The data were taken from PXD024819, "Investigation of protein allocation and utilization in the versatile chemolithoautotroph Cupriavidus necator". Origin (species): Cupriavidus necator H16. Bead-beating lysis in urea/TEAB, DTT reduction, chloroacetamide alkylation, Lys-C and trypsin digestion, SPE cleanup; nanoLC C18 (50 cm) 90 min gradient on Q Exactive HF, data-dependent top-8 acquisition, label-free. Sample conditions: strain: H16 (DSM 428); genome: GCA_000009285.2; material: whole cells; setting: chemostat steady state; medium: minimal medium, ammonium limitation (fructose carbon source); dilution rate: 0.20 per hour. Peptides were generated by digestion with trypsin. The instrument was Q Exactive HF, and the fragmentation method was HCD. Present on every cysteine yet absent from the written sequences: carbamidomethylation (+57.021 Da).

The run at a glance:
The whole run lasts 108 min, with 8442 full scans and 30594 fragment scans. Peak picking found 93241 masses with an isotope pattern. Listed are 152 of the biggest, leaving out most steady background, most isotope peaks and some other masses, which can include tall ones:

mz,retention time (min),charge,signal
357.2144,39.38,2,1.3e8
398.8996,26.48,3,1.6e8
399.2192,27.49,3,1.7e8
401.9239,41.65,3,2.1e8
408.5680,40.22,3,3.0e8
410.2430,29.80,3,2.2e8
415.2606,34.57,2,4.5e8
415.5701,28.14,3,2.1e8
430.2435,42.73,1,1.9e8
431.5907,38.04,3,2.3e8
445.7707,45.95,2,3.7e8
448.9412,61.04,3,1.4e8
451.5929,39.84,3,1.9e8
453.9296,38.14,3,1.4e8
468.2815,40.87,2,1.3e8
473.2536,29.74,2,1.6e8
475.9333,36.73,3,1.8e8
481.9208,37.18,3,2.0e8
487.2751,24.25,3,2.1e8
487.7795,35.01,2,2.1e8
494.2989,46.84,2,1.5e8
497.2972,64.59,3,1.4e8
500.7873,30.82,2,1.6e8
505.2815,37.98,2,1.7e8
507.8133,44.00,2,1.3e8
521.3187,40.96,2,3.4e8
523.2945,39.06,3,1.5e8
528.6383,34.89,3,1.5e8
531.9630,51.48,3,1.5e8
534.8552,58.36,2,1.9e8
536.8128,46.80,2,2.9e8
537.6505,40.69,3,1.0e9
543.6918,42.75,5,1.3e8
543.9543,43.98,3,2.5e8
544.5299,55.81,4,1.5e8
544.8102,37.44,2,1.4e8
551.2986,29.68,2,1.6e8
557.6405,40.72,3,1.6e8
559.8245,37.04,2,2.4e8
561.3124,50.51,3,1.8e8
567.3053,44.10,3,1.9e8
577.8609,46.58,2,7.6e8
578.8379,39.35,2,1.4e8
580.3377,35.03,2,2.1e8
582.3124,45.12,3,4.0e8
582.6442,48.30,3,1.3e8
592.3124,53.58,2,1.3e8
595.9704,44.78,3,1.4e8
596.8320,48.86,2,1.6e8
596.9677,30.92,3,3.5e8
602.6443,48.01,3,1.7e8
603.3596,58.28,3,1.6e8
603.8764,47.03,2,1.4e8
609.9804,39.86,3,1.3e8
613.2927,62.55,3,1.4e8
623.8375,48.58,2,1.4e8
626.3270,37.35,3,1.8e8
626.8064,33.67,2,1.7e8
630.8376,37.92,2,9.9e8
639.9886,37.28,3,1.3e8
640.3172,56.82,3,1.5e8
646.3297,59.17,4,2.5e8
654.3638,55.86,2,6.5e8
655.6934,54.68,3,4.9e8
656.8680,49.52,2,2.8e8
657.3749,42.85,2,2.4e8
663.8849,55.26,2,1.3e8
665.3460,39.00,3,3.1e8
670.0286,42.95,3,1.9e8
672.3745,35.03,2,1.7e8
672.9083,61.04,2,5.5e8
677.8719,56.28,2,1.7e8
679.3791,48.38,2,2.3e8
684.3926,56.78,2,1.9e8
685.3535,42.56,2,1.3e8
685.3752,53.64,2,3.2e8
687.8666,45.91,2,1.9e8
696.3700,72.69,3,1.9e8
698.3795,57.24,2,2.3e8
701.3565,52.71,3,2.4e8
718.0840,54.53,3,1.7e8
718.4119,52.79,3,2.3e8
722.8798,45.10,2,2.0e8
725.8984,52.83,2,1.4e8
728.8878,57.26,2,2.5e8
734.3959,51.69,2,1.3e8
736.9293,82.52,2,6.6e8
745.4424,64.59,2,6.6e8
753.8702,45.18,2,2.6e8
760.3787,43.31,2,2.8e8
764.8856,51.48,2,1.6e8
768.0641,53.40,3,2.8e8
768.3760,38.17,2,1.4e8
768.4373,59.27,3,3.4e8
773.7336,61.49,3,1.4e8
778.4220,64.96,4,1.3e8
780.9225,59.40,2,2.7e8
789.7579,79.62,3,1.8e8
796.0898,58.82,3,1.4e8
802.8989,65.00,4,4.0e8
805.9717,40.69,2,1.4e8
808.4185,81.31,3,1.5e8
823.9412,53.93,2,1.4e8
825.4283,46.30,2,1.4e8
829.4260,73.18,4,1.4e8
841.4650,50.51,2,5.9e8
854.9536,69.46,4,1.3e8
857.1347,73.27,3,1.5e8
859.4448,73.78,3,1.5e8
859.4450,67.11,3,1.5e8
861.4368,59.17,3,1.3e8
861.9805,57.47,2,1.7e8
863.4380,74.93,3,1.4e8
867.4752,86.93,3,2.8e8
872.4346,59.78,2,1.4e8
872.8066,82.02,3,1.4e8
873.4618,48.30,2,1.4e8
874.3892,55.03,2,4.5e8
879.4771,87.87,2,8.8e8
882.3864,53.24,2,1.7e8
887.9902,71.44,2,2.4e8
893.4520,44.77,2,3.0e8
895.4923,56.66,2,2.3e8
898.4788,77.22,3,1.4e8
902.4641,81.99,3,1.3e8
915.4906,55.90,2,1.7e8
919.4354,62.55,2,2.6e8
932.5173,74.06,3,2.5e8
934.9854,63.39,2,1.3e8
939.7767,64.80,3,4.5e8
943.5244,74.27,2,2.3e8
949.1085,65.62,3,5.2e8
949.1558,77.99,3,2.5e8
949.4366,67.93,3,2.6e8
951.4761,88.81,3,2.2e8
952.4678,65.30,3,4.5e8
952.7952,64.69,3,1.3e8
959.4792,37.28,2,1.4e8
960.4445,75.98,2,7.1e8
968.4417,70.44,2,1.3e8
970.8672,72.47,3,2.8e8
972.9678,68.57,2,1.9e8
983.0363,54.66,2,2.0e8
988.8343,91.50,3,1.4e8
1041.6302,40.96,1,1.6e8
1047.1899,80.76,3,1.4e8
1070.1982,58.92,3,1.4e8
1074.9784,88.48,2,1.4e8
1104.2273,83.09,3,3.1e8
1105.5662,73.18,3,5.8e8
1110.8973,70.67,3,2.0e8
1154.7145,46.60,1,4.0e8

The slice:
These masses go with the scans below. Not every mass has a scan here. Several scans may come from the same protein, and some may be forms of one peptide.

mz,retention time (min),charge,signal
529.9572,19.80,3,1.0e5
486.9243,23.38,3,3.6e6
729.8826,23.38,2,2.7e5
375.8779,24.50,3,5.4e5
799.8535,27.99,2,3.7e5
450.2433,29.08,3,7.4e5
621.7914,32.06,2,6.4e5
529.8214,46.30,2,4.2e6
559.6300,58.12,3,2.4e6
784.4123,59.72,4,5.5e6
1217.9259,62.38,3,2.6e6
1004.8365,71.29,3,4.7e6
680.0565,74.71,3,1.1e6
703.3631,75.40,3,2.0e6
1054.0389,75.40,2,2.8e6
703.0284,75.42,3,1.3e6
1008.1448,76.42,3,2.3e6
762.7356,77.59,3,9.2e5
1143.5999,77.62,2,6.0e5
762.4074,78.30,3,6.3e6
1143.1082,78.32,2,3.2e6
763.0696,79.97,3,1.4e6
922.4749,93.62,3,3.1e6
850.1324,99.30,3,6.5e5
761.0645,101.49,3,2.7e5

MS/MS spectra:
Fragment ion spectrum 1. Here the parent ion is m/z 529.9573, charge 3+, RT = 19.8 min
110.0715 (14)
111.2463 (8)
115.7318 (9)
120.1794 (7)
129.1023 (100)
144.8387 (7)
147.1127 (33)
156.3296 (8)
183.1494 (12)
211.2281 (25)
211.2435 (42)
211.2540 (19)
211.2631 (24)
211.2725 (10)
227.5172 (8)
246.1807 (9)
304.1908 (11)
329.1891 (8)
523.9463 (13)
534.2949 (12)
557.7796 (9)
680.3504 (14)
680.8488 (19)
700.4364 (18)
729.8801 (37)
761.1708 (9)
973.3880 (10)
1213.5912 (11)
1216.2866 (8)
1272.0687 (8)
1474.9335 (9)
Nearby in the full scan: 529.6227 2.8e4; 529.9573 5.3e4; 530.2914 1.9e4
Peaks accounted for:
147.1127: y1 +K
246.1807: y2 +V
700.4364: y6
534.2949: y9(2+) +THE
680.3504: y11(2+) +YE
729.8801: y12(2+) +V
557.7796: b9(2+)
129.1023: y1-18
523.9463: p-17(3+)
110.0715: imm. H
680.8488: y11(2+) isotope
Top candidate: KVYETHEVQVQVK with an M+1 precursor
Match confidence: 99%

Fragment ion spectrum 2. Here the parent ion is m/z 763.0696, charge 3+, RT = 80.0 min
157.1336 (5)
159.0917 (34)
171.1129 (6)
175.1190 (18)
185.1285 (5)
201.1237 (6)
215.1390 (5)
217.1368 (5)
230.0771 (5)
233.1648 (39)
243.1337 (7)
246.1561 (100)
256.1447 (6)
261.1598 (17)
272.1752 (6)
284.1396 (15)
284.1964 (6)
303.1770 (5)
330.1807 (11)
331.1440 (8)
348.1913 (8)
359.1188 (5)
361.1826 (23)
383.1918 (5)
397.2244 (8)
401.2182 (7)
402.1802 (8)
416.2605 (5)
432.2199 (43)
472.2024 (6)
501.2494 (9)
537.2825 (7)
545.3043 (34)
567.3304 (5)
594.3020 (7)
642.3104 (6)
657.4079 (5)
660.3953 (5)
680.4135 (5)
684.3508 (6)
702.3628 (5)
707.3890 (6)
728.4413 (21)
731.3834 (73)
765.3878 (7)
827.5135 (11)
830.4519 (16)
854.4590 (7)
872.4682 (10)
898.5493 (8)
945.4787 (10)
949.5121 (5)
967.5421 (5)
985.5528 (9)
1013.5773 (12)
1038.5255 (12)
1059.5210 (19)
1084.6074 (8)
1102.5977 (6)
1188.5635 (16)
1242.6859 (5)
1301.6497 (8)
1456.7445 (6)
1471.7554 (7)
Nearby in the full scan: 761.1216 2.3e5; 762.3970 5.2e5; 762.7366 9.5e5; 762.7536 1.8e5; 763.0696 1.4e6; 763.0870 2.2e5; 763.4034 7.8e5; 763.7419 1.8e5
Peaks accounted for:
175.1190: y1 +R
246.1561: y2 +A
361.1826: y3 +N[+0.9840]
432.2199: y4 +A
545.3043: y5 +L
731.3834: y6 +W
830.4519: y7 +V
945.4787: y8 +D
1059.5210: y9 +N
1188.5635: y10 +E
1301.6497: y11 +L
1471.7554: y13 +GL
261.1598: b2 +FI
348.1913: b3 +S
702.3628: b6 +APW
872.4682: b8 +LG
985.5528: b9 +L
1456.7445: b13
330.1807: b3-18
401.2182: b4-18
684.3508: b6-18
854.4590: b8-18
967.5421: b9-18
233.1648: a2
157.1336: LA-28 internal
171.1129: LG internal
185.1285: LA internal
201.1237: IS internal
215.1390: LE-28 internal
230.0771: ND internal
243.1337: LE internal
256.1447: PW-28 internal
284.1396: PW internal
284.1964: LGL internal
359.1188: END internal
397.2244: PWL internal
472.2024: LEND internal
567.3304: PWLGL internal
680.4135: PWLGLL internal
159.0917: imm. W
Top candidate: FISAPWLGLLENDVWLAN[+0.9840]AR with an M+1 precursor
Match confidence: 90%

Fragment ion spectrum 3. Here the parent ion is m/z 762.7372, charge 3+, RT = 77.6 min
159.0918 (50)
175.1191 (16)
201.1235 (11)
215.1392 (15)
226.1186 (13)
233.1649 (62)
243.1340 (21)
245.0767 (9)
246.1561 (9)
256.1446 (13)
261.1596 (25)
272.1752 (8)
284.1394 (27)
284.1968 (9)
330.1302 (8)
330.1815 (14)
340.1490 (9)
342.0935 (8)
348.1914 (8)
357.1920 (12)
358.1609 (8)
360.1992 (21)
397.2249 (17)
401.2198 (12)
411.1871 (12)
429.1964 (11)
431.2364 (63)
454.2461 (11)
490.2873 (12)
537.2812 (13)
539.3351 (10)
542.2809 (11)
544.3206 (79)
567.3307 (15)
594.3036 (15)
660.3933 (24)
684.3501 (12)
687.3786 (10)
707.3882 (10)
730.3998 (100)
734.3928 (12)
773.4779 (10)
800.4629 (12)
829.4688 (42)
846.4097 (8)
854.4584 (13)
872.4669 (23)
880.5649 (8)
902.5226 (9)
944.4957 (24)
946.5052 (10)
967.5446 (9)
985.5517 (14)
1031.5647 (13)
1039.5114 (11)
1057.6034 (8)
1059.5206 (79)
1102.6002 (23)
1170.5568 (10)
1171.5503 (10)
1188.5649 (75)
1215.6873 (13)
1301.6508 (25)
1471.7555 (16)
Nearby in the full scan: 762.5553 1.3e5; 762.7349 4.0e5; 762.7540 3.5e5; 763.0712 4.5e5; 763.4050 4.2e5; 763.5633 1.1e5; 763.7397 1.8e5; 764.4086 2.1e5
Peaks accounted for:
175.1191: y1 +R
246.1561: y2 +A
360.1992: y3 +N
431.2364: y4 +A
544.3206: y5 +L
730.3998: y6 +W
829.4688: y7 +V
944.4957: y8 +D
1059.5206: y9 +N[+0.9840]
1188.5649: y10 +E
1301.6508: y11 +L
1471.7555: y13 +GL
261.1596: b2 +FI
348.1914: b3 +S
872.4669: b8
985.5517: b9 +L
357.1920: y6-17(2+)
1170.5568: y10-18
330.1815: b3-18
401.2198: b4-18
684.3501: b6-18
854.4584: b8-18
967.5446: b9-18
233.1649: a2
201.1235: IS internal
215.1392: LE-28 internal
243.1340: LE internal
245.0767: EN[+0.9840] internal
256.1446: PW-28 internal
284.1394: PW internal
284.1968: LGL internal
330.1302: N[+0.9840]DV internal
340.1490: LEN[+0.9840]-18 internal
358.1609: LEN[+0.9840] internal
397.2249: PWL internal
454.2461: PWLG internal
567.3307: PWLGL internal
159.0918: imm. W
1171.5503: y10-18 isotope
Top candidate: FISAPWLGLLEN[+0.9840]DVWLANAR
Match confidence: 99%

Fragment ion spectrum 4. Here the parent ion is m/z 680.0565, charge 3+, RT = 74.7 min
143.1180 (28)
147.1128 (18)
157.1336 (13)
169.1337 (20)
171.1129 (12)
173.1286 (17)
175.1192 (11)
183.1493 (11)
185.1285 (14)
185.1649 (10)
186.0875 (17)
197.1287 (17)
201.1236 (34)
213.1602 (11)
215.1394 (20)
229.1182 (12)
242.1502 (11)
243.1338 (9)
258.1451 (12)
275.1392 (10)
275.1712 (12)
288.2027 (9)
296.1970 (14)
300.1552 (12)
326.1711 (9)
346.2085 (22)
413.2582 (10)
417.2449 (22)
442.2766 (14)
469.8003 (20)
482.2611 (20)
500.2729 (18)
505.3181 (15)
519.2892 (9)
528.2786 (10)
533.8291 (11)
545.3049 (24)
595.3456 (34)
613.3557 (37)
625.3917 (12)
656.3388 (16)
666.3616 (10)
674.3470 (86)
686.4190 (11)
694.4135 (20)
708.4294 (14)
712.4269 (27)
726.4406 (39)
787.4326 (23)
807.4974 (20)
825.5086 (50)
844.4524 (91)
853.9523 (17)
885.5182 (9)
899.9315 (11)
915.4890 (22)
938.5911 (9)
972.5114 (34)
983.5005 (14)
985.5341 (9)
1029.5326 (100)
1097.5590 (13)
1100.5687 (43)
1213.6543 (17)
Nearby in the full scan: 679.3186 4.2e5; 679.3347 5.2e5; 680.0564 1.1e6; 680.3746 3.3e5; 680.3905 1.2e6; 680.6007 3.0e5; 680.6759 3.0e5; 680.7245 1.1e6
Peaks accounted for:
147.1128: y1 +K
275.1712: y2 +Q
346.2085: y3 +A
417.2449: y4 +A
545.3049: y5 +Q
674.3470: y6 +E
787.4326: y7 +I
844.4524: y8 +G
915.4890: y9 +A
972.5114: y10 +G
1029.5326: y11 +G
1100.5687: y12 +A
1213.6543: y13 +L
201.1236: b2 +IS
500.2729: b5 +LAD
613.3557: b6 +L
726.4406: b7 +I
825.5086: b8 +V
938.5911: b9 +L
258.1451: y2-17
528.2786: y5-17
656.3388: y6-18
296.1970: b3-18
482.2611: b5-18
595.3456: b6-18
708.4294: b7-18
807.4974: b8-18
173.1286: a2
143.1180: GI-28 internal
157.1336: LA-28 internal
171.1129: GI internal
185.1285: LA internal
185.1649: IV-28 internal
186.0875: AGG internal
213.1602: IV internal
215.1394: IE-28 internal
229.1182: DL internal
242.1502: LAG internal
243.1338: IE internal
300.1552: LAD internal
Top candidate: ISLADLIVLAGGAGIEQAAQK
Match confidence: 99%

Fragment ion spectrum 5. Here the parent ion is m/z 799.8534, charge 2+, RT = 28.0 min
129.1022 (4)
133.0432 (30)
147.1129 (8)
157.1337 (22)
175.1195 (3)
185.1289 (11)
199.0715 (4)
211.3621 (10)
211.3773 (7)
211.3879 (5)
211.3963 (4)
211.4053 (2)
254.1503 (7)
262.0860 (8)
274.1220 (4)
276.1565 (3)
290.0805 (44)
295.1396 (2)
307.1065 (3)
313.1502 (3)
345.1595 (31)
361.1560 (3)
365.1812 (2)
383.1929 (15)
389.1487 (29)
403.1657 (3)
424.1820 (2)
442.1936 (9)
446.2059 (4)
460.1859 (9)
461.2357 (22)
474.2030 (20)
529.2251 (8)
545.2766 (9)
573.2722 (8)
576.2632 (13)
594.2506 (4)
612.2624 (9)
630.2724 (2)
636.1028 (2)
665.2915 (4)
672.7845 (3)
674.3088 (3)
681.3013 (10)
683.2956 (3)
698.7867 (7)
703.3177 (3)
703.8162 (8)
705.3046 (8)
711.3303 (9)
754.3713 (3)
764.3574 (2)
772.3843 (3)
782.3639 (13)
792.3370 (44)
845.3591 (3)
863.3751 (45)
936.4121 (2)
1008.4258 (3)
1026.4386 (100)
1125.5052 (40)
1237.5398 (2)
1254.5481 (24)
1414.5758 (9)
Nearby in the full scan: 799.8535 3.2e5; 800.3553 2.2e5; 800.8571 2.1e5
Peaks accounted for:
147.1129: y1 +K
276.1565: y2 +E
461.2357: y4 +GQ
576.2632: y5 +D
705.3046: y6 +E
792.3370: y7 +S
863.3751: y8 +A
1026.4386: y9 +Y
1125.5052: y10 +V
1254.5481: y11 +E
1414.5758: y12 +C
185.1289: b2 +AL
345.1595: b3 +C
474.2030: b4 +E
573.2722: b5 +V
129.1022: y1-18
845.3591: y8-18
1008.4258: y9-18
698.7867: y12-18(2+)
157.1337: a2
446.2059: a4
545.2766: a5
262.0860: CE-28 internal
274.1220: LC internal
290.0805: CE internal
389.1487: CEV internal
403.1657: LCE internal
133.0432: imm. C(cam)
Top candidate: ALCEVYASEDGQEK
Match confidence: 99%

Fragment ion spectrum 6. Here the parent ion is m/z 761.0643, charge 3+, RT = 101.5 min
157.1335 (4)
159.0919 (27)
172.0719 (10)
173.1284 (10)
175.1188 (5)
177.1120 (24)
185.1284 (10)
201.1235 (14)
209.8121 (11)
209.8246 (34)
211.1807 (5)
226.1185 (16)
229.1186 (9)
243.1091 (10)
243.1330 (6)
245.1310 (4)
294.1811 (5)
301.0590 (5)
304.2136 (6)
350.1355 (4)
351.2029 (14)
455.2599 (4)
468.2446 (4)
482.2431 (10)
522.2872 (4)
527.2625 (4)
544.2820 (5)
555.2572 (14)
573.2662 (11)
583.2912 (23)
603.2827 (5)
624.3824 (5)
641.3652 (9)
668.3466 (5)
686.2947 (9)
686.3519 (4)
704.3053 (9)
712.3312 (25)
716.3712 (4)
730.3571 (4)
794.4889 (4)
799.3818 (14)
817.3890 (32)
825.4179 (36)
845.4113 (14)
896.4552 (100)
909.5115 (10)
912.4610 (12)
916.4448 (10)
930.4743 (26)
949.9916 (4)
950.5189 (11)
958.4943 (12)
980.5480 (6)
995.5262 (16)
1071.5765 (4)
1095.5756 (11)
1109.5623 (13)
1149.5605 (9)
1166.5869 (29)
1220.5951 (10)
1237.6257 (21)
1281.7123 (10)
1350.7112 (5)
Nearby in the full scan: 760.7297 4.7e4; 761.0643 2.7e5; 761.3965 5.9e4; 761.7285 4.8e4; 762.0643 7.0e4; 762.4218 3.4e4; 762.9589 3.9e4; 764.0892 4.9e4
Peaks accounted for:
294.1811: y2 +FK
351.2029: y3 +G
482.2431: y4 +M
583.2912: y5 +T
712.3312: y6 +E
825.4179: y7 +L
896.4552: y8 +A
995.5262: y9 +V
1109.5623: y10 +N
1166.5869: y11 +G
1237.6257: y12 +A
1350.7112: y13 +L
201.1235: b2 +IS
573.2662: b5 +WAD
686.3519: b6 +L
817.3890: b7 +M
930.4743: b8 +I
1149.5605: y11-17
1220.5951: y12-17
555.2572: b5-18
668.3466: b6-18
799.3818: b7-18
912.4610: b8-18
173.1284: a2
157.1335: LA-28 internal
172.0719: GN internal
185.1284: LA internal
229.1186: DL internal
243.1091: AGN internal
243.1330: LE internal
245.1310: LM internal
159.0919: imm. W
Top candidate: ISWADLMILAGNVALETMGFK with an M+1 precursor
Match confidence: 99%

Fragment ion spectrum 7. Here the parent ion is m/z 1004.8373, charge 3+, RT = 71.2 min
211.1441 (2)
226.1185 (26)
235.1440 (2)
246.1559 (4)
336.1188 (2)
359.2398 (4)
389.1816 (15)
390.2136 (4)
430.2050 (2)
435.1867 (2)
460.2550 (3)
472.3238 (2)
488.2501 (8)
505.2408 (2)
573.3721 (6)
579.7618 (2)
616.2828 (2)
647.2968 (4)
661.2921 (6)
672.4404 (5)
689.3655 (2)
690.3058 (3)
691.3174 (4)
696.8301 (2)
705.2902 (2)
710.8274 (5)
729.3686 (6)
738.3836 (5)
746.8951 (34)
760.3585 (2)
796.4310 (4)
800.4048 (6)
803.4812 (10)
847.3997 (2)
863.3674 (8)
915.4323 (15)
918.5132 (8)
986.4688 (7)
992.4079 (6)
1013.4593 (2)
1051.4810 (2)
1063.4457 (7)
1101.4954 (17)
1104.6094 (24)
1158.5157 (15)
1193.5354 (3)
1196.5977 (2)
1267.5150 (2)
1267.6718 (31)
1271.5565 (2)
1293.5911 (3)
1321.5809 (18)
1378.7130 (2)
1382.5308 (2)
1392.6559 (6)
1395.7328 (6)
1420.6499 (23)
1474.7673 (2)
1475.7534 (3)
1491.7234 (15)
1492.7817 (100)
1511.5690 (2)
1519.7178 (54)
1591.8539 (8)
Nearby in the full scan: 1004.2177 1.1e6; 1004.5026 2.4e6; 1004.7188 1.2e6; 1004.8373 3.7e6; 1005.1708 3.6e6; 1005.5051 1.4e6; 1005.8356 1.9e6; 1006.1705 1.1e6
Peaks accounted for:
246.1559: y2 +AR
359.2398: y3 +I
472.3238: y4 +L
573.3721: y5 +T
672.4404: y6 +V
803.4812: y7 +M
918.5132: y8 +D
1104.6094: y10 +VS
1267.6718: y11 +Y
1395.7328: y12 +Q
1492.7817: y13 +P
746.8951: y13(2+)
1591.8539: y14 +V
796.4310: y14(2+)
430.2050: b4
616.2828: b5 +W
729.3686: b6 +L
800.4048: b7 +A
915.4323: b8 +D
986.4688: b9 +A
1101.4954: b10 +N[+0.9840]
1158.5157: b11 +G
579.7618: b11(2+)
1321.5809: b12 +Y
661.2921: b12(2+)
1420.6499: b13 +V
710.8274: b13(2+)
1519.7178: b14 +V
760.3585: b14(2+)
1378.7130: y12-17
689.3655: y12-18(2+)
1474.7673: y13-18
1475.7534: y13-17
738.3836: y13-17(2+)
1293.5911: a12
1392.6559: a13
1491.7234: a14
226.1185: PQ internal
336.1188: N[+0.9840]GY internal
389.1816: PQY internal
435.1867: N[+0.9840]GYV internal
488.2501: VPQY internal
690.3058: PQYVSD internal
Top candidate: GRSEWLADAN[+0.9840]GYVVPQYVSDMVTLIAR with an M+1 precursor
Match confidence: 90%

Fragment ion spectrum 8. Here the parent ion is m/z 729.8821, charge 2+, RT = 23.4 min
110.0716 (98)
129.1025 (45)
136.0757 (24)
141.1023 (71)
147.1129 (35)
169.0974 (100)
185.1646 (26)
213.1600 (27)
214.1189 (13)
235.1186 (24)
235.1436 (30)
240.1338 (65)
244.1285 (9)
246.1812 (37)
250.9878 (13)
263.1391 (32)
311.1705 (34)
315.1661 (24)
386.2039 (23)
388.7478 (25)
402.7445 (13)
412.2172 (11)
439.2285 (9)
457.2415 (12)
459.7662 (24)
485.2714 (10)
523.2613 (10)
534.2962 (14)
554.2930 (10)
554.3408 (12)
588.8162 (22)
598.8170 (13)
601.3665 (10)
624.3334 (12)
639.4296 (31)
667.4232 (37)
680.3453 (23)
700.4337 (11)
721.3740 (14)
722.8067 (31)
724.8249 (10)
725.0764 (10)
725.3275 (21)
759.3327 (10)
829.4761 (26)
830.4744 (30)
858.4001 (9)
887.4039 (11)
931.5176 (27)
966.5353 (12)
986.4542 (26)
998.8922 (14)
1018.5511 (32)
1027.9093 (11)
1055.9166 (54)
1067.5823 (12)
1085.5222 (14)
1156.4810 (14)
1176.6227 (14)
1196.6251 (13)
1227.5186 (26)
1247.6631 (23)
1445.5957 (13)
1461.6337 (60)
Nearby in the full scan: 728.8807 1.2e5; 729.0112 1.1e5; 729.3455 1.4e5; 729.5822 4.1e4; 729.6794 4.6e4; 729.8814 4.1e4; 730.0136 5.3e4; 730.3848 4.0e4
Peaks accounted for:
147.1129: y1 +K
246.1812: y2 +V
601.3665: y5 +QVQ
700.4337: y6 +V
829.4761: y7 +E
966.5353: y8 +H
1067.5823: y9 +T
534.2962: y9(2+)
1196.6251: y10 +E
598.8170: y10(2+)
680.3453: y11(2+) +Y
263.1391: b2 +VY
759.3327: b6
858.4001: b7 +V
986.4542: b8 +Q
1085.5222: b9 +V
129.1025: y1-18
235.1436: a2
721.3740: p-17(2+)
110.0716: imm. H
136.0757: imm. Y
Top candidate: VYETHEVQVQVK
Match confidence: 99%

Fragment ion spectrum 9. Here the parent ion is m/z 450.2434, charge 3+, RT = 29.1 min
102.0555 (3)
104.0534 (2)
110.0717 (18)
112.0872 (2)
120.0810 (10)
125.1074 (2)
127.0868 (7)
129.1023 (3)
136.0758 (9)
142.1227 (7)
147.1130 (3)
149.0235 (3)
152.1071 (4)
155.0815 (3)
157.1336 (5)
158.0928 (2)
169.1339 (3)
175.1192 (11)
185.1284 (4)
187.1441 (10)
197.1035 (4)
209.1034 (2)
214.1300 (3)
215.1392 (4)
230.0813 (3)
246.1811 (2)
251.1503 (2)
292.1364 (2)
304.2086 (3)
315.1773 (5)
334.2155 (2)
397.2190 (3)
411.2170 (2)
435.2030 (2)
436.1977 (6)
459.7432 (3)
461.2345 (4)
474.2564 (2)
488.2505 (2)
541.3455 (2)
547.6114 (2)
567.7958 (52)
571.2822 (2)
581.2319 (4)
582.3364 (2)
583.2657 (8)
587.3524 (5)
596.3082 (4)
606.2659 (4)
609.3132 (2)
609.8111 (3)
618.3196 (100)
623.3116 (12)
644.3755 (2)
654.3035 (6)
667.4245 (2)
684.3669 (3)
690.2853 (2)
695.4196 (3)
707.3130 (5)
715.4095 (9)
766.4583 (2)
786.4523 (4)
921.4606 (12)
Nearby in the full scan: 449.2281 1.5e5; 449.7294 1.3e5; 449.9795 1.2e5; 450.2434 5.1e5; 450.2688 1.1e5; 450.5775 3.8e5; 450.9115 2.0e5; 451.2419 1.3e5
Peaks accounted for:
175.1192: y1 +R
436.1977: y3 +CT
583.2657: y4 +F
292.1364: y4(2+)
654.3035: y5 +A
921.4606: y8 +PGL
461.2345: y8(2+)
567.7958: y10(2+) +GR
618.3196: y11(2+) +T
215.1392: b2 +LT
582.3364: b6
695.4196: b7 +L
766.4583: b8 +A
158.0928: y1-17
609.3132: y11-18(2+)
609.8111: y11-17(2+)
187.1441: a2
667.4245: a7
127.0868: PG-28 internal
155.0815: PG internal
157.1336: LA-28 internal
185.1284: LA internal
214.1300: GR internal
315.1773: TGR internal
112.0872: imm. R-17
120.0810: imm. F
Top candidate: LTGRPGLAFCTR
Match confidence: 99%

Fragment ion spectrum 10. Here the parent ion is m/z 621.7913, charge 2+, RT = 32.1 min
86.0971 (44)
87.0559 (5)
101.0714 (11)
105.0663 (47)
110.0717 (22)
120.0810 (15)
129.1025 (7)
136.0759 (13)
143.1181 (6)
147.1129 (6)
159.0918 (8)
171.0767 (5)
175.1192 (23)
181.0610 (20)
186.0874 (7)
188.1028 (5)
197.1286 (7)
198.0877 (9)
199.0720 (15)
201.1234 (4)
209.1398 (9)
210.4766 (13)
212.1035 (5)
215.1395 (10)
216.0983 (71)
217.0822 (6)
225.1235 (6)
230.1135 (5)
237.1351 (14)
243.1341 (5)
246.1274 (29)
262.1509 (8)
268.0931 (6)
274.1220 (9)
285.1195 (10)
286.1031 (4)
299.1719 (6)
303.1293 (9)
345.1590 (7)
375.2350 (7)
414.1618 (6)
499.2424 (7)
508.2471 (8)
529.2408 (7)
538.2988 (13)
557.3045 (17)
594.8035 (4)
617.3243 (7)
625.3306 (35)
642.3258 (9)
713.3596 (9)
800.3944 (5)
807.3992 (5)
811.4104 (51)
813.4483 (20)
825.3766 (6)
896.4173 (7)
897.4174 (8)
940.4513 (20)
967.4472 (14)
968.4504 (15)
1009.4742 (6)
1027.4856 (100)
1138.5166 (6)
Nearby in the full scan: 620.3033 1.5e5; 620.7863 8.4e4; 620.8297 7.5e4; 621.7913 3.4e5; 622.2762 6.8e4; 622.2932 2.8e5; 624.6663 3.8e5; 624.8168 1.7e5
Peaks accounted for:
175.1192: y1 +R
375.2350: y3 +TV
538.2988: y4 +Y
625.3306: y5 +S
811.4104: y6 +W
940.4513: y7 +E
1027.4856: y8 +S
216.0983: b2 +SQ
303.1293: b3 +S
1009.4742: y8-18
1138.5166: y9-17
198.0877: b2-18
199.0720: b2-17
285.1195: b3-18
286.1031: b3-17
414.1618: b4-18
188.1028: a2
201.1234: TV internal
217.0822: SE internal
101.0714: imm. Q
136.0759: imm. Y
159.0918: imm. W
Top candidate: SQSEWSYTVR
Match confidence: 99%

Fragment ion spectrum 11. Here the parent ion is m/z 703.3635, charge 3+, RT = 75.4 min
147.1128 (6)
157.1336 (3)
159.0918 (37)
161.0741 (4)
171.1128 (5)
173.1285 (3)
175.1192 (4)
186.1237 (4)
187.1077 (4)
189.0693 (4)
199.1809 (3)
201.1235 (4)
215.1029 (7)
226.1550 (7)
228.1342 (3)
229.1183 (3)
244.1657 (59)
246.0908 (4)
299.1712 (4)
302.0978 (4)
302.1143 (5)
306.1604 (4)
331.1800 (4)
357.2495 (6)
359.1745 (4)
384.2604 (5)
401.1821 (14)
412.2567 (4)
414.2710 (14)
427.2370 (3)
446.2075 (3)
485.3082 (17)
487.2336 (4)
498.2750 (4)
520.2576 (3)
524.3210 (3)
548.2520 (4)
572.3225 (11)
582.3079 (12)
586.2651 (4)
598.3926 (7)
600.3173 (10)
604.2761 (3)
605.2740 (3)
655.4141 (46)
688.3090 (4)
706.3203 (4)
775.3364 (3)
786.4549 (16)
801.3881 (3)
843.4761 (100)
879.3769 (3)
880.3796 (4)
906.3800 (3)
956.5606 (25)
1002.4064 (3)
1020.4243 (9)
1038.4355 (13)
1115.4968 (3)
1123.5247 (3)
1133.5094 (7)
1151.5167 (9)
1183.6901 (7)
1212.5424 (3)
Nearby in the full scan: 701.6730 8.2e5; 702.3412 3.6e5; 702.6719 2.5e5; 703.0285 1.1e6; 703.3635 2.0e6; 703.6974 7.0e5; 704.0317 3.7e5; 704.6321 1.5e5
Peaks accounted for:
147.1128: y1 +K
244.1657: y2 +P
357.2495: y3 +L
414.2710: y4 +G
485.3082: y5 +A
598.3926: y6 +L
655.4141: y7 +G
786.4549: y8 +M
843.4761: y9 +G
956.5606: y10 +I
1183.6901: y13 +GGL
215.1029: b2 +VD
401.1821: b3 +W
548.2520: b4 +F
605.2740: b5 +G
706.3203: b6 +T
1038.4355: b10
1151.5167: b11 +L
226.1550: y2-18
688.3090: b6-18
775.3364: b7-18
906.3800: b8-18
1020.4243: b10-18
1133.5094: b11-18
187.1077: a2
520.2576: a4
1123.5247: a11
161.0741: MG-28 internal
171.1128: GL internal
189.0693: MG internal
228.1342: GGL internal
246.0908: MGG internal
299.1712: GLAG internal
302.1143: DW internal
359.1745: MGGL internal
159.0918: imm. W
Top candidate: VDWFGTSMGGLIGMGLAGLPK with an M+1 precursor
Match confidence: 99%

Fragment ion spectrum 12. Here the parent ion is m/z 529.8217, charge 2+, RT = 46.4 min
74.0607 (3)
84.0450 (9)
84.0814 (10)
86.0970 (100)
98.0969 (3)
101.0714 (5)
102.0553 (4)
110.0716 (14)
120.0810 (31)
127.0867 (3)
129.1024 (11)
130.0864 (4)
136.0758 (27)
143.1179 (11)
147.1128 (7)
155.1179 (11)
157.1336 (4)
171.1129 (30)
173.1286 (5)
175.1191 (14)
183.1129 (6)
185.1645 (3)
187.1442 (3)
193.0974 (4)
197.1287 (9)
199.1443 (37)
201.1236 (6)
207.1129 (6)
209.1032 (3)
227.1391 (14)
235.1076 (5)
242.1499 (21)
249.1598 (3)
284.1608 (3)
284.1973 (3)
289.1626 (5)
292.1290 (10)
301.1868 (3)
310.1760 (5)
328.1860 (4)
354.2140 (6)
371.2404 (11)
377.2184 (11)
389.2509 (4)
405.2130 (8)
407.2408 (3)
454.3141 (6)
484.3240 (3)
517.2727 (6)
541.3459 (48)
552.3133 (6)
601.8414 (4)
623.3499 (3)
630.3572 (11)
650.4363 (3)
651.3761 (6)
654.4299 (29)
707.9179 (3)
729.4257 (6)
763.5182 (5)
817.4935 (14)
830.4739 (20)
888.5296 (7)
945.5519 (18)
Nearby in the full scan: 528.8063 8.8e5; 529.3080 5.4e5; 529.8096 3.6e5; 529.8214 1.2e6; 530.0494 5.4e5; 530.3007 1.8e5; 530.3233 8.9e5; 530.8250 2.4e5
Peaks accounted for:
175.1191: y1 +R
371.2404: y3 +PV
484.3240: y4 +L
541.3459: y5 +G
654.4299: y6 +L
817.4935: y7 +Y
888.5296: y8 +A
945.5519: y9 +G
171.1129: b2 +IG
242.1499: b3 +A
405.2130: b4 +Y
354.2140: y3-17
143.1179: a2
377.2184: a4
197.1287: PV internal
207.1129: AY-28 internal
235.1076: AY internal
284.1973: LGL internal
292.1290: GAY internal
86.0970: imm. L/I
136.0758: imm. Y
Top candidate: IGAYLGLPVR
Match confidence: 99%
Probably co-isolated: RALIPVLPKDDEFAYTIR (4+), giving y3 389.2509, b4 454.3141, y4 552.3133, y5 623.3499, b6 650.4363, b7 763.5182

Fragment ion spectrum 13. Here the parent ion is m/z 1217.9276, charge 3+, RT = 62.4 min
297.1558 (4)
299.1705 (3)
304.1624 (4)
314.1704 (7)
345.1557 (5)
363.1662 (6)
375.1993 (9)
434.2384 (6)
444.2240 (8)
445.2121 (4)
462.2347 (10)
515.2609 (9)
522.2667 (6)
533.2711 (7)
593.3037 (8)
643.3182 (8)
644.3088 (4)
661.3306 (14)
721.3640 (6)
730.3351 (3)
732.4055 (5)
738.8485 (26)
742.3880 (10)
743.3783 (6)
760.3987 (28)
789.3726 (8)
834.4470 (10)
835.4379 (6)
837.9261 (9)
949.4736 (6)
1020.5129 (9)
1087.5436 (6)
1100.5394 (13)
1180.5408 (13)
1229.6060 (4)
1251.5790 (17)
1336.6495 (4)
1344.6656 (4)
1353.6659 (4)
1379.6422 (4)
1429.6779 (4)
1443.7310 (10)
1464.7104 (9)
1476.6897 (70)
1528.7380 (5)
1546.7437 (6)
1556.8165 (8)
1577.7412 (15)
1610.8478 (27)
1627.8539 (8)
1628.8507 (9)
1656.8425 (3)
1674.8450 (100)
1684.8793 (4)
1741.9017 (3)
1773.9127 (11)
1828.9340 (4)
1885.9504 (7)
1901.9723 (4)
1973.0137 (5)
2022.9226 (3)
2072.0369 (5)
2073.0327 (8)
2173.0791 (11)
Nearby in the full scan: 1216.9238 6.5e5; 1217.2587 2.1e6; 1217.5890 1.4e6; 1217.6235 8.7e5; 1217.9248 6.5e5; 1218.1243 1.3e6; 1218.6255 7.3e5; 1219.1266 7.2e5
Peaks accounted for:
304.1624: y2 +ER
375.1993: y3 +A
522.2667: y4 +F
593.3037: y5 +A
297.1558: y5(2+)
721.3640: y6 +Q
834.4470: y7 +L
949.4736: y8 +D
1020.5129: y9 +A
1180.5408: y10 +C
1251.5790: y11 +A
1379.6422: y12 +Q
1476.6897: y13 +P
738.8485: y13(2+)
1577.7412: y14 +T
789.3726: y14(2+)
314.1704: b3 +LAE
445.2121: b4 +M
1100.5394: b10
1344.6656: b12 +PF
1443.7310: b13 +V
1556.8165: b14 +L
1627.8539: b15 +A
1684.8793: b16 +G
1741.9017: b17 +G
1828.9340: b18 +S
1885.9504: b19 +G
2072.0369: b20 +W
2173.0791: b21 +T
1464.7104: b28(2+)
1528.7380: b29(2+) +Q
730.3351: y13-17(2+)
299.1705: LAGG internal
345.1557: GWT internal
1628.8507: b15 isotope
2073.0327: b20 isotope
Top candidate: LAEMLDAAERPFVLAGGSGWTPQACADLQAFAER with an M+3 precursor
Match confidence: 99%

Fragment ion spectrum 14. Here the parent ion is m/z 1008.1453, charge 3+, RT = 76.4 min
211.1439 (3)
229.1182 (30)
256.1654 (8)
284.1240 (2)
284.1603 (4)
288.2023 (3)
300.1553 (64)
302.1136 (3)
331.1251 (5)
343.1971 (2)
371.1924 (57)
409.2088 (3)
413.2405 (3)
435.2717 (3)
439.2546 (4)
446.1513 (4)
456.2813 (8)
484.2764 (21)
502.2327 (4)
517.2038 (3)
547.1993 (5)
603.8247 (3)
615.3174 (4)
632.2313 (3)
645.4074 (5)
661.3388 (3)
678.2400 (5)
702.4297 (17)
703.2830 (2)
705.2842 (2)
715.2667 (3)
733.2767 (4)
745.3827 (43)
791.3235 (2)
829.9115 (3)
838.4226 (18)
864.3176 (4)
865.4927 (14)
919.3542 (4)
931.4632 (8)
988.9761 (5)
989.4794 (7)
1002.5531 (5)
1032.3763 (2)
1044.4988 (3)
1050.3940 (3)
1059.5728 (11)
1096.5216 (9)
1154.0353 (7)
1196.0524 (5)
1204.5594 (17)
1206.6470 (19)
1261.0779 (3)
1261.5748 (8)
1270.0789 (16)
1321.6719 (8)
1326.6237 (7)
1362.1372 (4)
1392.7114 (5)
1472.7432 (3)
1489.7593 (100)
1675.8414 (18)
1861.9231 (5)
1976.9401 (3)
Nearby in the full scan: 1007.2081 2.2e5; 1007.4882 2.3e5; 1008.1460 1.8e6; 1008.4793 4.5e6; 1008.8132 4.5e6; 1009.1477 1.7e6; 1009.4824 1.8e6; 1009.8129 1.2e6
Peaks accounted for:
288.2023: y2 +IR
435.2717: y3 +F
645.4074: y5 +PL
702.4297: y6 +G
865.4927: y7 +Y
1002.5531: y8 +H
1059.5728: y9 +G
1206.6470: y10 +F
603.8247: y10(2+)
1321.6719: y11 +D
661.3388: y11(2+)
1392.7114: y12 +A
1489.7593: y13 +P
745.3827: y13(2+)
1675.8414: y14 +W
838.4226: y14(2+)
1861.9231: y15 +W
931.4632: y15(2+)
1976.9401: y16 +D
988.9761: y16(2+)
1096.5216: y18(2+) +SQ
1154.0353: y19(2+) +D
1204.5594: y20(2+) +T
1270.0789: y21(2+) +M
1326.6237: y22(2+) +L
1362.1372: y23(2+) +A
229.1182: b2 +DL
300.1553: b3 +A
371.1924: b4 +A
484.2764: b5 +L
615.3174: b6 +M
1472.7432: y13-17
829.9115: y14-17(2+)
1044.4988: y17-17(2+)
1196.0524: y20-17(2+)
1261.0779: y21-18(2+)
1261.5748: y21-17(2+)
343.1971: a4
456.2813: a5
211.1439: PL internal
256.1654: LAA internal
284.1240: PAD internal
302.1136: DW internal
331.1251: DSQ internal
446.1513: DSQD internal
517.2038: SQDW internal
989.4794: y16(2+) isotope
Top candidate: DLAALMTDSQDWWPADFGHYGPLFIR
Match confidence: 99%

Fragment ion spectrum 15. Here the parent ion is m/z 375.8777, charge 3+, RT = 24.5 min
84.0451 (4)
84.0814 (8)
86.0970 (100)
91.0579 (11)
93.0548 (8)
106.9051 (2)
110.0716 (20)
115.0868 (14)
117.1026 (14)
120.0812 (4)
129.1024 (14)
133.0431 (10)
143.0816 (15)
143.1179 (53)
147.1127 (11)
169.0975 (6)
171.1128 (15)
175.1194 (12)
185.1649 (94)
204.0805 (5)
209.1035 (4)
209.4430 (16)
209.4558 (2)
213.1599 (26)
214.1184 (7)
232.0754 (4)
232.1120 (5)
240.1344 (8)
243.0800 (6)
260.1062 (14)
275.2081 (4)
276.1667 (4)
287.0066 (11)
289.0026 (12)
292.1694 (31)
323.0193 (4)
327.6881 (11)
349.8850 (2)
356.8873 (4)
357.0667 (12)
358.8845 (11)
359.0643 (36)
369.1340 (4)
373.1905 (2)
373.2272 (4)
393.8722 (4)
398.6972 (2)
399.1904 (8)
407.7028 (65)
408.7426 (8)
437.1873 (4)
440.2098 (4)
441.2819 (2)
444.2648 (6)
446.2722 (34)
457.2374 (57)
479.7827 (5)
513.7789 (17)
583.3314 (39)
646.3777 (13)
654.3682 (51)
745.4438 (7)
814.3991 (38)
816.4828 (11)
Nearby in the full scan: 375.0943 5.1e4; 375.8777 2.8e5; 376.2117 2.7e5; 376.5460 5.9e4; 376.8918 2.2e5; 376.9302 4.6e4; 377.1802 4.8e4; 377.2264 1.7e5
Peaks accounted for:
175.1194: y1 +R
276.1667: y2 +T
446.2722: y4 +GL
583.3314: y5 +H
292.1694: y5(2+)
654.3682: y6 +A
327.6881: y6(2+)
814.3991: y7 +C
407.7028: y7(2+)
457.2374: y8(2+) +V
513.7789: y9(2+) +L
213.1599: b2 +VL
398.6972: y7-18(2+)
399.1904: y7-17(2+)
185.1649: a2
143.1179: GL-28 internal
171.1128: GL internal
204.0805: CA-28 internal
209.1035: AH internal
232.0754: CA internal
232.1120: VC-28 internal
260.1062: VC internal
369.1340: CAH internal
373.1905: LVC internal
86.0970: imm. L/I
110.0716: imm. H
133.0431: imm. C(cam)
Top candidate: VLVCAHGLTR
Match confidence: 99%

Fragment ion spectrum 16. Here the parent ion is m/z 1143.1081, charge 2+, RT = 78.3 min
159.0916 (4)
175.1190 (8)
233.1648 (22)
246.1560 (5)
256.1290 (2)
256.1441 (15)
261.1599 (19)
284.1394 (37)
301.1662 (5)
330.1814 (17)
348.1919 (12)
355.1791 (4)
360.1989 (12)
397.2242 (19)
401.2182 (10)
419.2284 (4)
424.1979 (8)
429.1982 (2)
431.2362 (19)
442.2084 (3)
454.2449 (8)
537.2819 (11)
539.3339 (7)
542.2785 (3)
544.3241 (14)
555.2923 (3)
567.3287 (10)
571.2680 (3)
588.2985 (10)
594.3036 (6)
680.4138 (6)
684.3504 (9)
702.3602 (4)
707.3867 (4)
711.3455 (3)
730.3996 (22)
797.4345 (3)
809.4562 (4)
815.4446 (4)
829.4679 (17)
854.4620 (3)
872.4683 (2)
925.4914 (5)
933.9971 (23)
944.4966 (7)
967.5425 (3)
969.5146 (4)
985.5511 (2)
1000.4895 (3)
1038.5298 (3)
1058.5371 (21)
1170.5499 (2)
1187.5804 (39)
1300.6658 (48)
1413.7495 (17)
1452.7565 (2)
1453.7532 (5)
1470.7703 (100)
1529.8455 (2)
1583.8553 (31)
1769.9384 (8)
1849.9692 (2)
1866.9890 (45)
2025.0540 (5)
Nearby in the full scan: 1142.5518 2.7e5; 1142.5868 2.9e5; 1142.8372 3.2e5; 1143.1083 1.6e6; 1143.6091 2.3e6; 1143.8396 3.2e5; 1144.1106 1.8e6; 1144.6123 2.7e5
Compared with scan 3, the neutral mass is about 0.99 Da lighter. Shared peaks include that scan's y1, y2, y3, y4, y5, y6, y7 and y8. Moved by the same mass: that scan's y9 to 1058.5371, y10 to 1187.5804, y11 to 1300.6658, y13 to 1470.7703.
Peaks accounted for:
175.1190: y1 +R
246.1560: y2 +A
360.1989: y3 +N
431.2362: y4 +A
544.3241: y5 +L
730.3996: y6 +W
829.4679: y7 +V
944.4966: y8 +D
1058.5371: y9 +N
1187.5804: y10 +E
1300.6658: y11 +L
1413.7495: y12 +L
1470.7703: y13 +G
1583.8553: y14 +L
1769.9384: y15 +W
1866.9890: y16 +P
933.9971: y16(2+)
969.5146: y17(2+) +A
2025.0540: y18 +S
261.1599: b2 +FI
348.1919: b3 +S
419.2284: b4 +A
702.3602: b6 +PW
815.4446: b7 +L
872.4683: b8 +G
985.5511: b9 +L
1170.5499: y10-17
1452.7565: y13-18
1453.7532: y13-17
1849.9692: y16-17
925.4914: y16-17(2+)
330.1814: b3-18
401.2182: b4-18
684.3504: b6-18
797.4345: b7-18
854.4620: b8-18
967.5425: b9-18
233.1648: a2
256.1290: SAP internal
256.1441: PW-28 internal
284.1394: PW internal
355.1791: APW internal
397.2242: PWL internal
442.2084: SAPW internal
454.2449: PWLG internal
567.3287: PWLGL internal
680.4138: PWLGLL internal
159.0916: imm. W
Top candidate: FISAPWLGLLENDVWLANAR
Match confidence: 99%

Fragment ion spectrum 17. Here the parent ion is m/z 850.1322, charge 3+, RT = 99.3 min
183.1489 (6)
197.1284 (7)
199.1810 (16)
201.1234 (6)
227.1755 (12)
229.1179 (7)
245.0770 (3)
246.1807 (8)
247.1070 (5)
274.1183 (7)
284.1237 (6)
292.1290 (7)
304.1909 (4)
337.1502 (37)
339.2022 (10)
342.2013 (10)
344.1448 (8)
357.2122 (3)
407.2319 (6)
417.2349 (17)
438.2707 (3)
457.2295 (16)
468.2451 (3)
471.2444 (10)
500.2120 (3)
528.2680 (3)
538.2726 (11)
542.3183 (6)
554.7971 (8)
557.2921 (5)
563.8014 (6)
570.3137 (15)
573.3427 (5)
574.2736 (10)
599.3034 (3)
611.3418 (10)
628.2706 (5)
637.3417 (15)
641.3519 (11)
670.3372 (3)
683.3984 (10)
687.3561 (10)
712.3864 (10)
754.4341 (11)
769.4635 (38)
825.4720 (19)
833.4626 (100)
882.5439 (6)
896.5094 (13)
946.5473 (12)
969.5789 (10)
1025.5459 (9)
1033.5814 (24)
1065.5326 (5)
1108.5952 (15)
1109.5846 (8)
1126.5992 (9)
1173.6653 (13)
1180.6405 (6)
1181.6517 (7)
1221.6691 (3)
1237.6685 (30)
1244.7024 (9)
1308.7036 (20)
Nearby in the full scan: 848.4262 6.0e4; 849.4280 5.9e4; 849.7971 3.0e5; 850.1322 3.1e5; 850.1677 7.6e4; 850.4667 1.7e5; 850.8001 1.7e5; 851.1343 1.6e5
Peaks accounted for: none
Top candidate: none found

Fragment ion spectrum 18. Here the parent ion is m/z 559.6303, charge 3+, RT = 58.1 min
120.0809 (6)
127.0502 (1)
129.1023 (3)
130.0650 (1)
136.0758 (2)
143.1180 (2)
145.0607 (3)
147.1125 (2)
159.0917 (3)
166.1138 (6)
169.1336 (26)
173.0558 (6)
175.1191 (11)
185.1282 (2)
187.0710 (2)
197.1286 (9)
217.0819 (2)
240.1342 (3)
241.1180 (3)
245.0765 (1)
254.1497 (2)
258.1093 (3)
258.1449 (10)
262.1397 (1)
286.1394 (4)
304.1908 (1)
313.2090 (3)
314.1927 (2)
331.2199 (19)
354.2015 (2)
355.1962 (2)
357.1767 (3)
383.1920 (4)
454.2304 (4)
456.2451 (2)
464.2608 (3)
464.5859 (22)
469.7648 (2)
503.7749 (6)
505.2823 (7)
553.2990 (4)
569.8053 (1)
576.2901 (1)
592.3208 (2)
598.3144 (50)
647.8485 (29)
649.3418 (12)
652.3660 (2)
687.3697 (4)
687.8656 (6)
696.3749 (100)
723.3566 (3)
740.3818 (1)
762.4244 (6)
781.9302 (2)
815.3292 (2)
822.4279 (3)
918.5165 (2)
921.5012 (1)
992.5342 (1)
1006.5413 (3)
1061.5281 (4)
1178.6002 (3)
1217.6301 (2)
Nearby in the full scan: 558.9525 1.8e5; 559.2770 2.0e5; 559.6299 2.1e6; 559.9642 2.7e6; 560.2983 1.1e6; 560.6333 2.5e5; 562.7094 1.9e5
Peaks accounted for:
175.1191: y1 +R
331.2199: y2 +R
166.1138: y2(2+)
740.3818: y5 +FFD
469.7648: y7(2+) +VV
505.2823: y8(2+) +A
569.8053: y9(2+) +E
598.3144: y10(2+) +G
647.8485: y11(2+) +V
696.3749: y12(2+) +P
464.5859: y12(3+)
173.0558: b2 +N[+0.9840]G
286.1394: b3 +L
383.1920: b4 +P
313.2090: y2-18
314.1927: y2-17
576.2901: y4-17
723.3566: y5-17
822.4279: y6-17
921.5012: y7-17
992.5342: y8-17
1178.6002: y10-17
687.3697: y12-18(2+)
687.8656: y12-17(2+)
145.0607: a2
258.1449: a3
355.1962: a4
169.1336: PV-28 internal
187.0710: GE internal
197.1286: PV internal
254.1497: PVG internal
258.1093: GEA internal
357.1767: VGEA internal
454.2304: PVGEA internal
553.2990: PVGEAV internal
120.0809: imm. F
Top candidate: N[+0.9840]GLPVGEAVVFFDRR
Match confidence: 95%

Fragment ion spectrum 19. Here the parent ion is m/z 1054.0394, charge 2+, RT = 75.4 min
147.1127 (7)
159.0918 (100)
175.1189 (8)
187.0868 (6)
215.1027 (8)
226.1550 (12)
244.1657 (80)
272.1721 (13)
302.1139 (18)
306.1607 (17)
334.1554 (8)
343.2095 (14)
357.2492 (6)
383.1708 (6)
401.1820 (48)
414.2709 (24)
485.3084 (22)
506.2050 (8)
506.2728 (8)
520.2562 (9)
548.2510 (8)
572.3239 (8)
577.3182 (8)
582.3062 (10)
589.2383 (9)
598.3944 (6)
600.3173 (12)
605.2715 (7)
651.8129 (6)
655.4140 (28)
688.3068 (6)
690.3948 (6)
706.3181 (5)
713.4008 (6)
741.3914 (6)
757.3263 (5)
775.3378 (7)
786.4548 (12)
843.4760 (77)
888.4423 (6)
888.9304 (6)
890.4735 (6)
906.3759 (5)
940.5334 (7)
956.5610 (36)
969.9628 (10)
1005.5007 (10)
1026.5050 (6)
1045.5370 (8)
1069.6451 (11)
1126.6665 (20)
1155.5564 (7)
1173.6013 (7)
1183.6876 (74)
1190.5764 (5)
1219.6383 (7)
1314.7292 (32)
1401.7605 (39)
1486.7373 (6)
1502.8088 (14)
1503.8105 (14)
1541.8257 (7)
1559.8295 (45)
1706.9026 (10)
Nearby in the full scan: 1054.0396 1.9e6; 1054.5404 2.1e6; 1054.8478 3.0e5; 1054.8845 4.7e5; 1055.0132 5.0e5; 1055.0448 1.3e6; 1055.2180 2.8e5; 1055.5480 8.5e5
Peaks accounted for:
147.1127: y1 +K
244.1657: y2 +P
357.2492: y3 +L
414.2709: y4 +G
485.3084: y5 +A
598.3944: y6 +L
655.4140: y7 +G
786.4548: y8 +M
843.4760: y9 +G
956.5610: y10 +I
1069.6451: y11 +L
1126.6665: y12 +G
1183.6876: y13 +G
1314.7292: y14 +M
1401.7605: y15 +S
1502.8088: y16 +T
1559.8295: y17 +G
1706.9026: y18 +F
215.1027: b2 +VD
401.1820: b3 +W
548.2510: b4 +F
605.2715: b5 +G
706.3181: b6 +T
226.1550: y2-18
1541.8257: y17-18
383.1708: b3-18
688.3068: b6-18
775.3378: b7-18
906.3759: b8-18
520.2562: a4
302.1139: DW internal
306.1607: WF-28 internal
334.1554: WF internal
506.2050: DWFG internal
159.0918: imm. W
1503.8105: y16 isotope
Top candidate: VDWFGTSMGGLIGMGLAGLPK
Match confidence: 99%
Probably co-isolated: LRENLDYHNFMLTQYLGAEAVDFQQTLDEALAYAPR (4+), giving y1 175.1189, y2 272.1721, y3 343.2095, y4 506.2728, y6 690.3948, b6 741.3914, y8 890.4735, y9 1005.5007, b9 1155.5564, y11 1219.6383

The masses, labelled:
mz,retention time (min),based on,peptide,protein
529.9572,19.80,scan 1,KVYETHEVQVQVK with an M+1 precursor,DRBM domain-containing protein (Q0KCH6)
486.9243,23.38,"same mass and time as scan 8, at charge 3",VYETHEVQVQVK,DRBM domain-containing protein (Q0KCH6)
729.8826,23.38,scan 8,VYETHEVQVQVK,DRBM domain-containing protein (Q0KCH6)
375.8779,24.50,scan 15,VLVCAHGLTR,phaZc
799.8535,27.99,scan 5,ALCEVYASEDGQEK,katG
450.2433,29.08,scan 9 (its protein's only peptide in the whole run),LTGRPGLAFCTR,Acetolactate synthase large subunit (Q0K9J3) (rests on one peptide)
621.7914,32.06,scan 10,SQSEWSYTVR,DRBM domain-containing protein (Q0KCH6)
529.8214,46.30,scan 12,IGAYLGLPVR,phaZc
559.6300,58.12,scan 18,N[+0.9840]GLPVGEAVVFFDRR,ltaA
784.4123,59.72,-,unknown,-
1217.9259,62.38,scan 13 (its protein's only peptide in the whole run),LAEMLDAAERPFVLAGGSGWTPQACADLQAFAER with an M+3 precursor,Acetolactate synthase large subunit (Q0K9J3) (rests on one peptide)
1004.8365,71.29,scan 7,GRSEWLADAN[+0.9840]GYVVPQYVSDMVTLIAR with an M+1 precursor,phaZc
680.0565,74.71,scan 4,ISLADLIVLAGGAGIEQAAQK,katG
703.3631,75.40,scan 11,VDWFGTSMGGLIGMGLAGLPK with an M+1 precursor,phaZc
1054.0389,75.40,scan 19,VDWFGTSMGGLIGMGLAGLPK,phaZc
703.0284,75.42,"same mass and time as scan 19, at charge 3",VDWFGTSMGGLIGMGLAGLPK,phaZc
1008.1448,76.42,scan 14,DLAALMTDSQDWWPADFGHYGPLFIR,katG
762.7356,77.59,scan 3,FISAPWLGLLEN[+0.9840]DVWLANAR,ltaA
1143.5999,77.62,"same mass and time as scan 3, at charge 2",FISAPWLGLLEN[+0.9840]DVWLANAR,ltaA
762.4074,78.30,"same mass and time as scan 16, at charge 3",FISAPWLGLLENDVWLANAR,ltaA
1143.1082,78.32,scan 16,FISAPWLGLLENDVWLANAR,ltaA
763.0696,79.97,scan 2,FISAPWLGLLENDVWLAN[+0.9840]AR with an M+1 precursor,ltaA
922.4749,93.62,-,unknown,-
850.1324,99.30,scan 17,unknown,-
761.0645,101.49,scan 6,ISWADLMILAGNVALETMGFK with an M+1 precursor,katG

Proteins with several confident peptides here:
- Scans 1, 8 and 10: 3 peptides of DRBM domain-containing protein (H16_A1154, Q0KCH6). These scans cover residues 10-22 and 25-34 of its 80 residues.
- Scans 2, 3, 16 and 18: 2 peptides of L-threonine aldolase (ltaA, Q0K830). These scans cover residues 205-219 and 240-259 of its 343 residues.
- Scans 4, 5, 6 and 14: 4 peptides of Catalase-peroxidase (katG, Q0K815). These scans cover residues 63-88, 143-163, 548-568 and 717-730 of its 751 residues.
- Scans 7, 11, 12, 15 and 19: 4 peptides of 3-hydroxybutyrate-oligomer hydrolase (phaZc, Q4W8C9). These scans cover residues 34-43, 70-96, 102-122 and 145-154 of its 293 residues.
- Scans 9 and 13: 2 peptides of Acetolactate synthase large subunit (H16_A2231, Q0K9J3). These scans cover residues 79-90 and 208-241 of its 577 residues.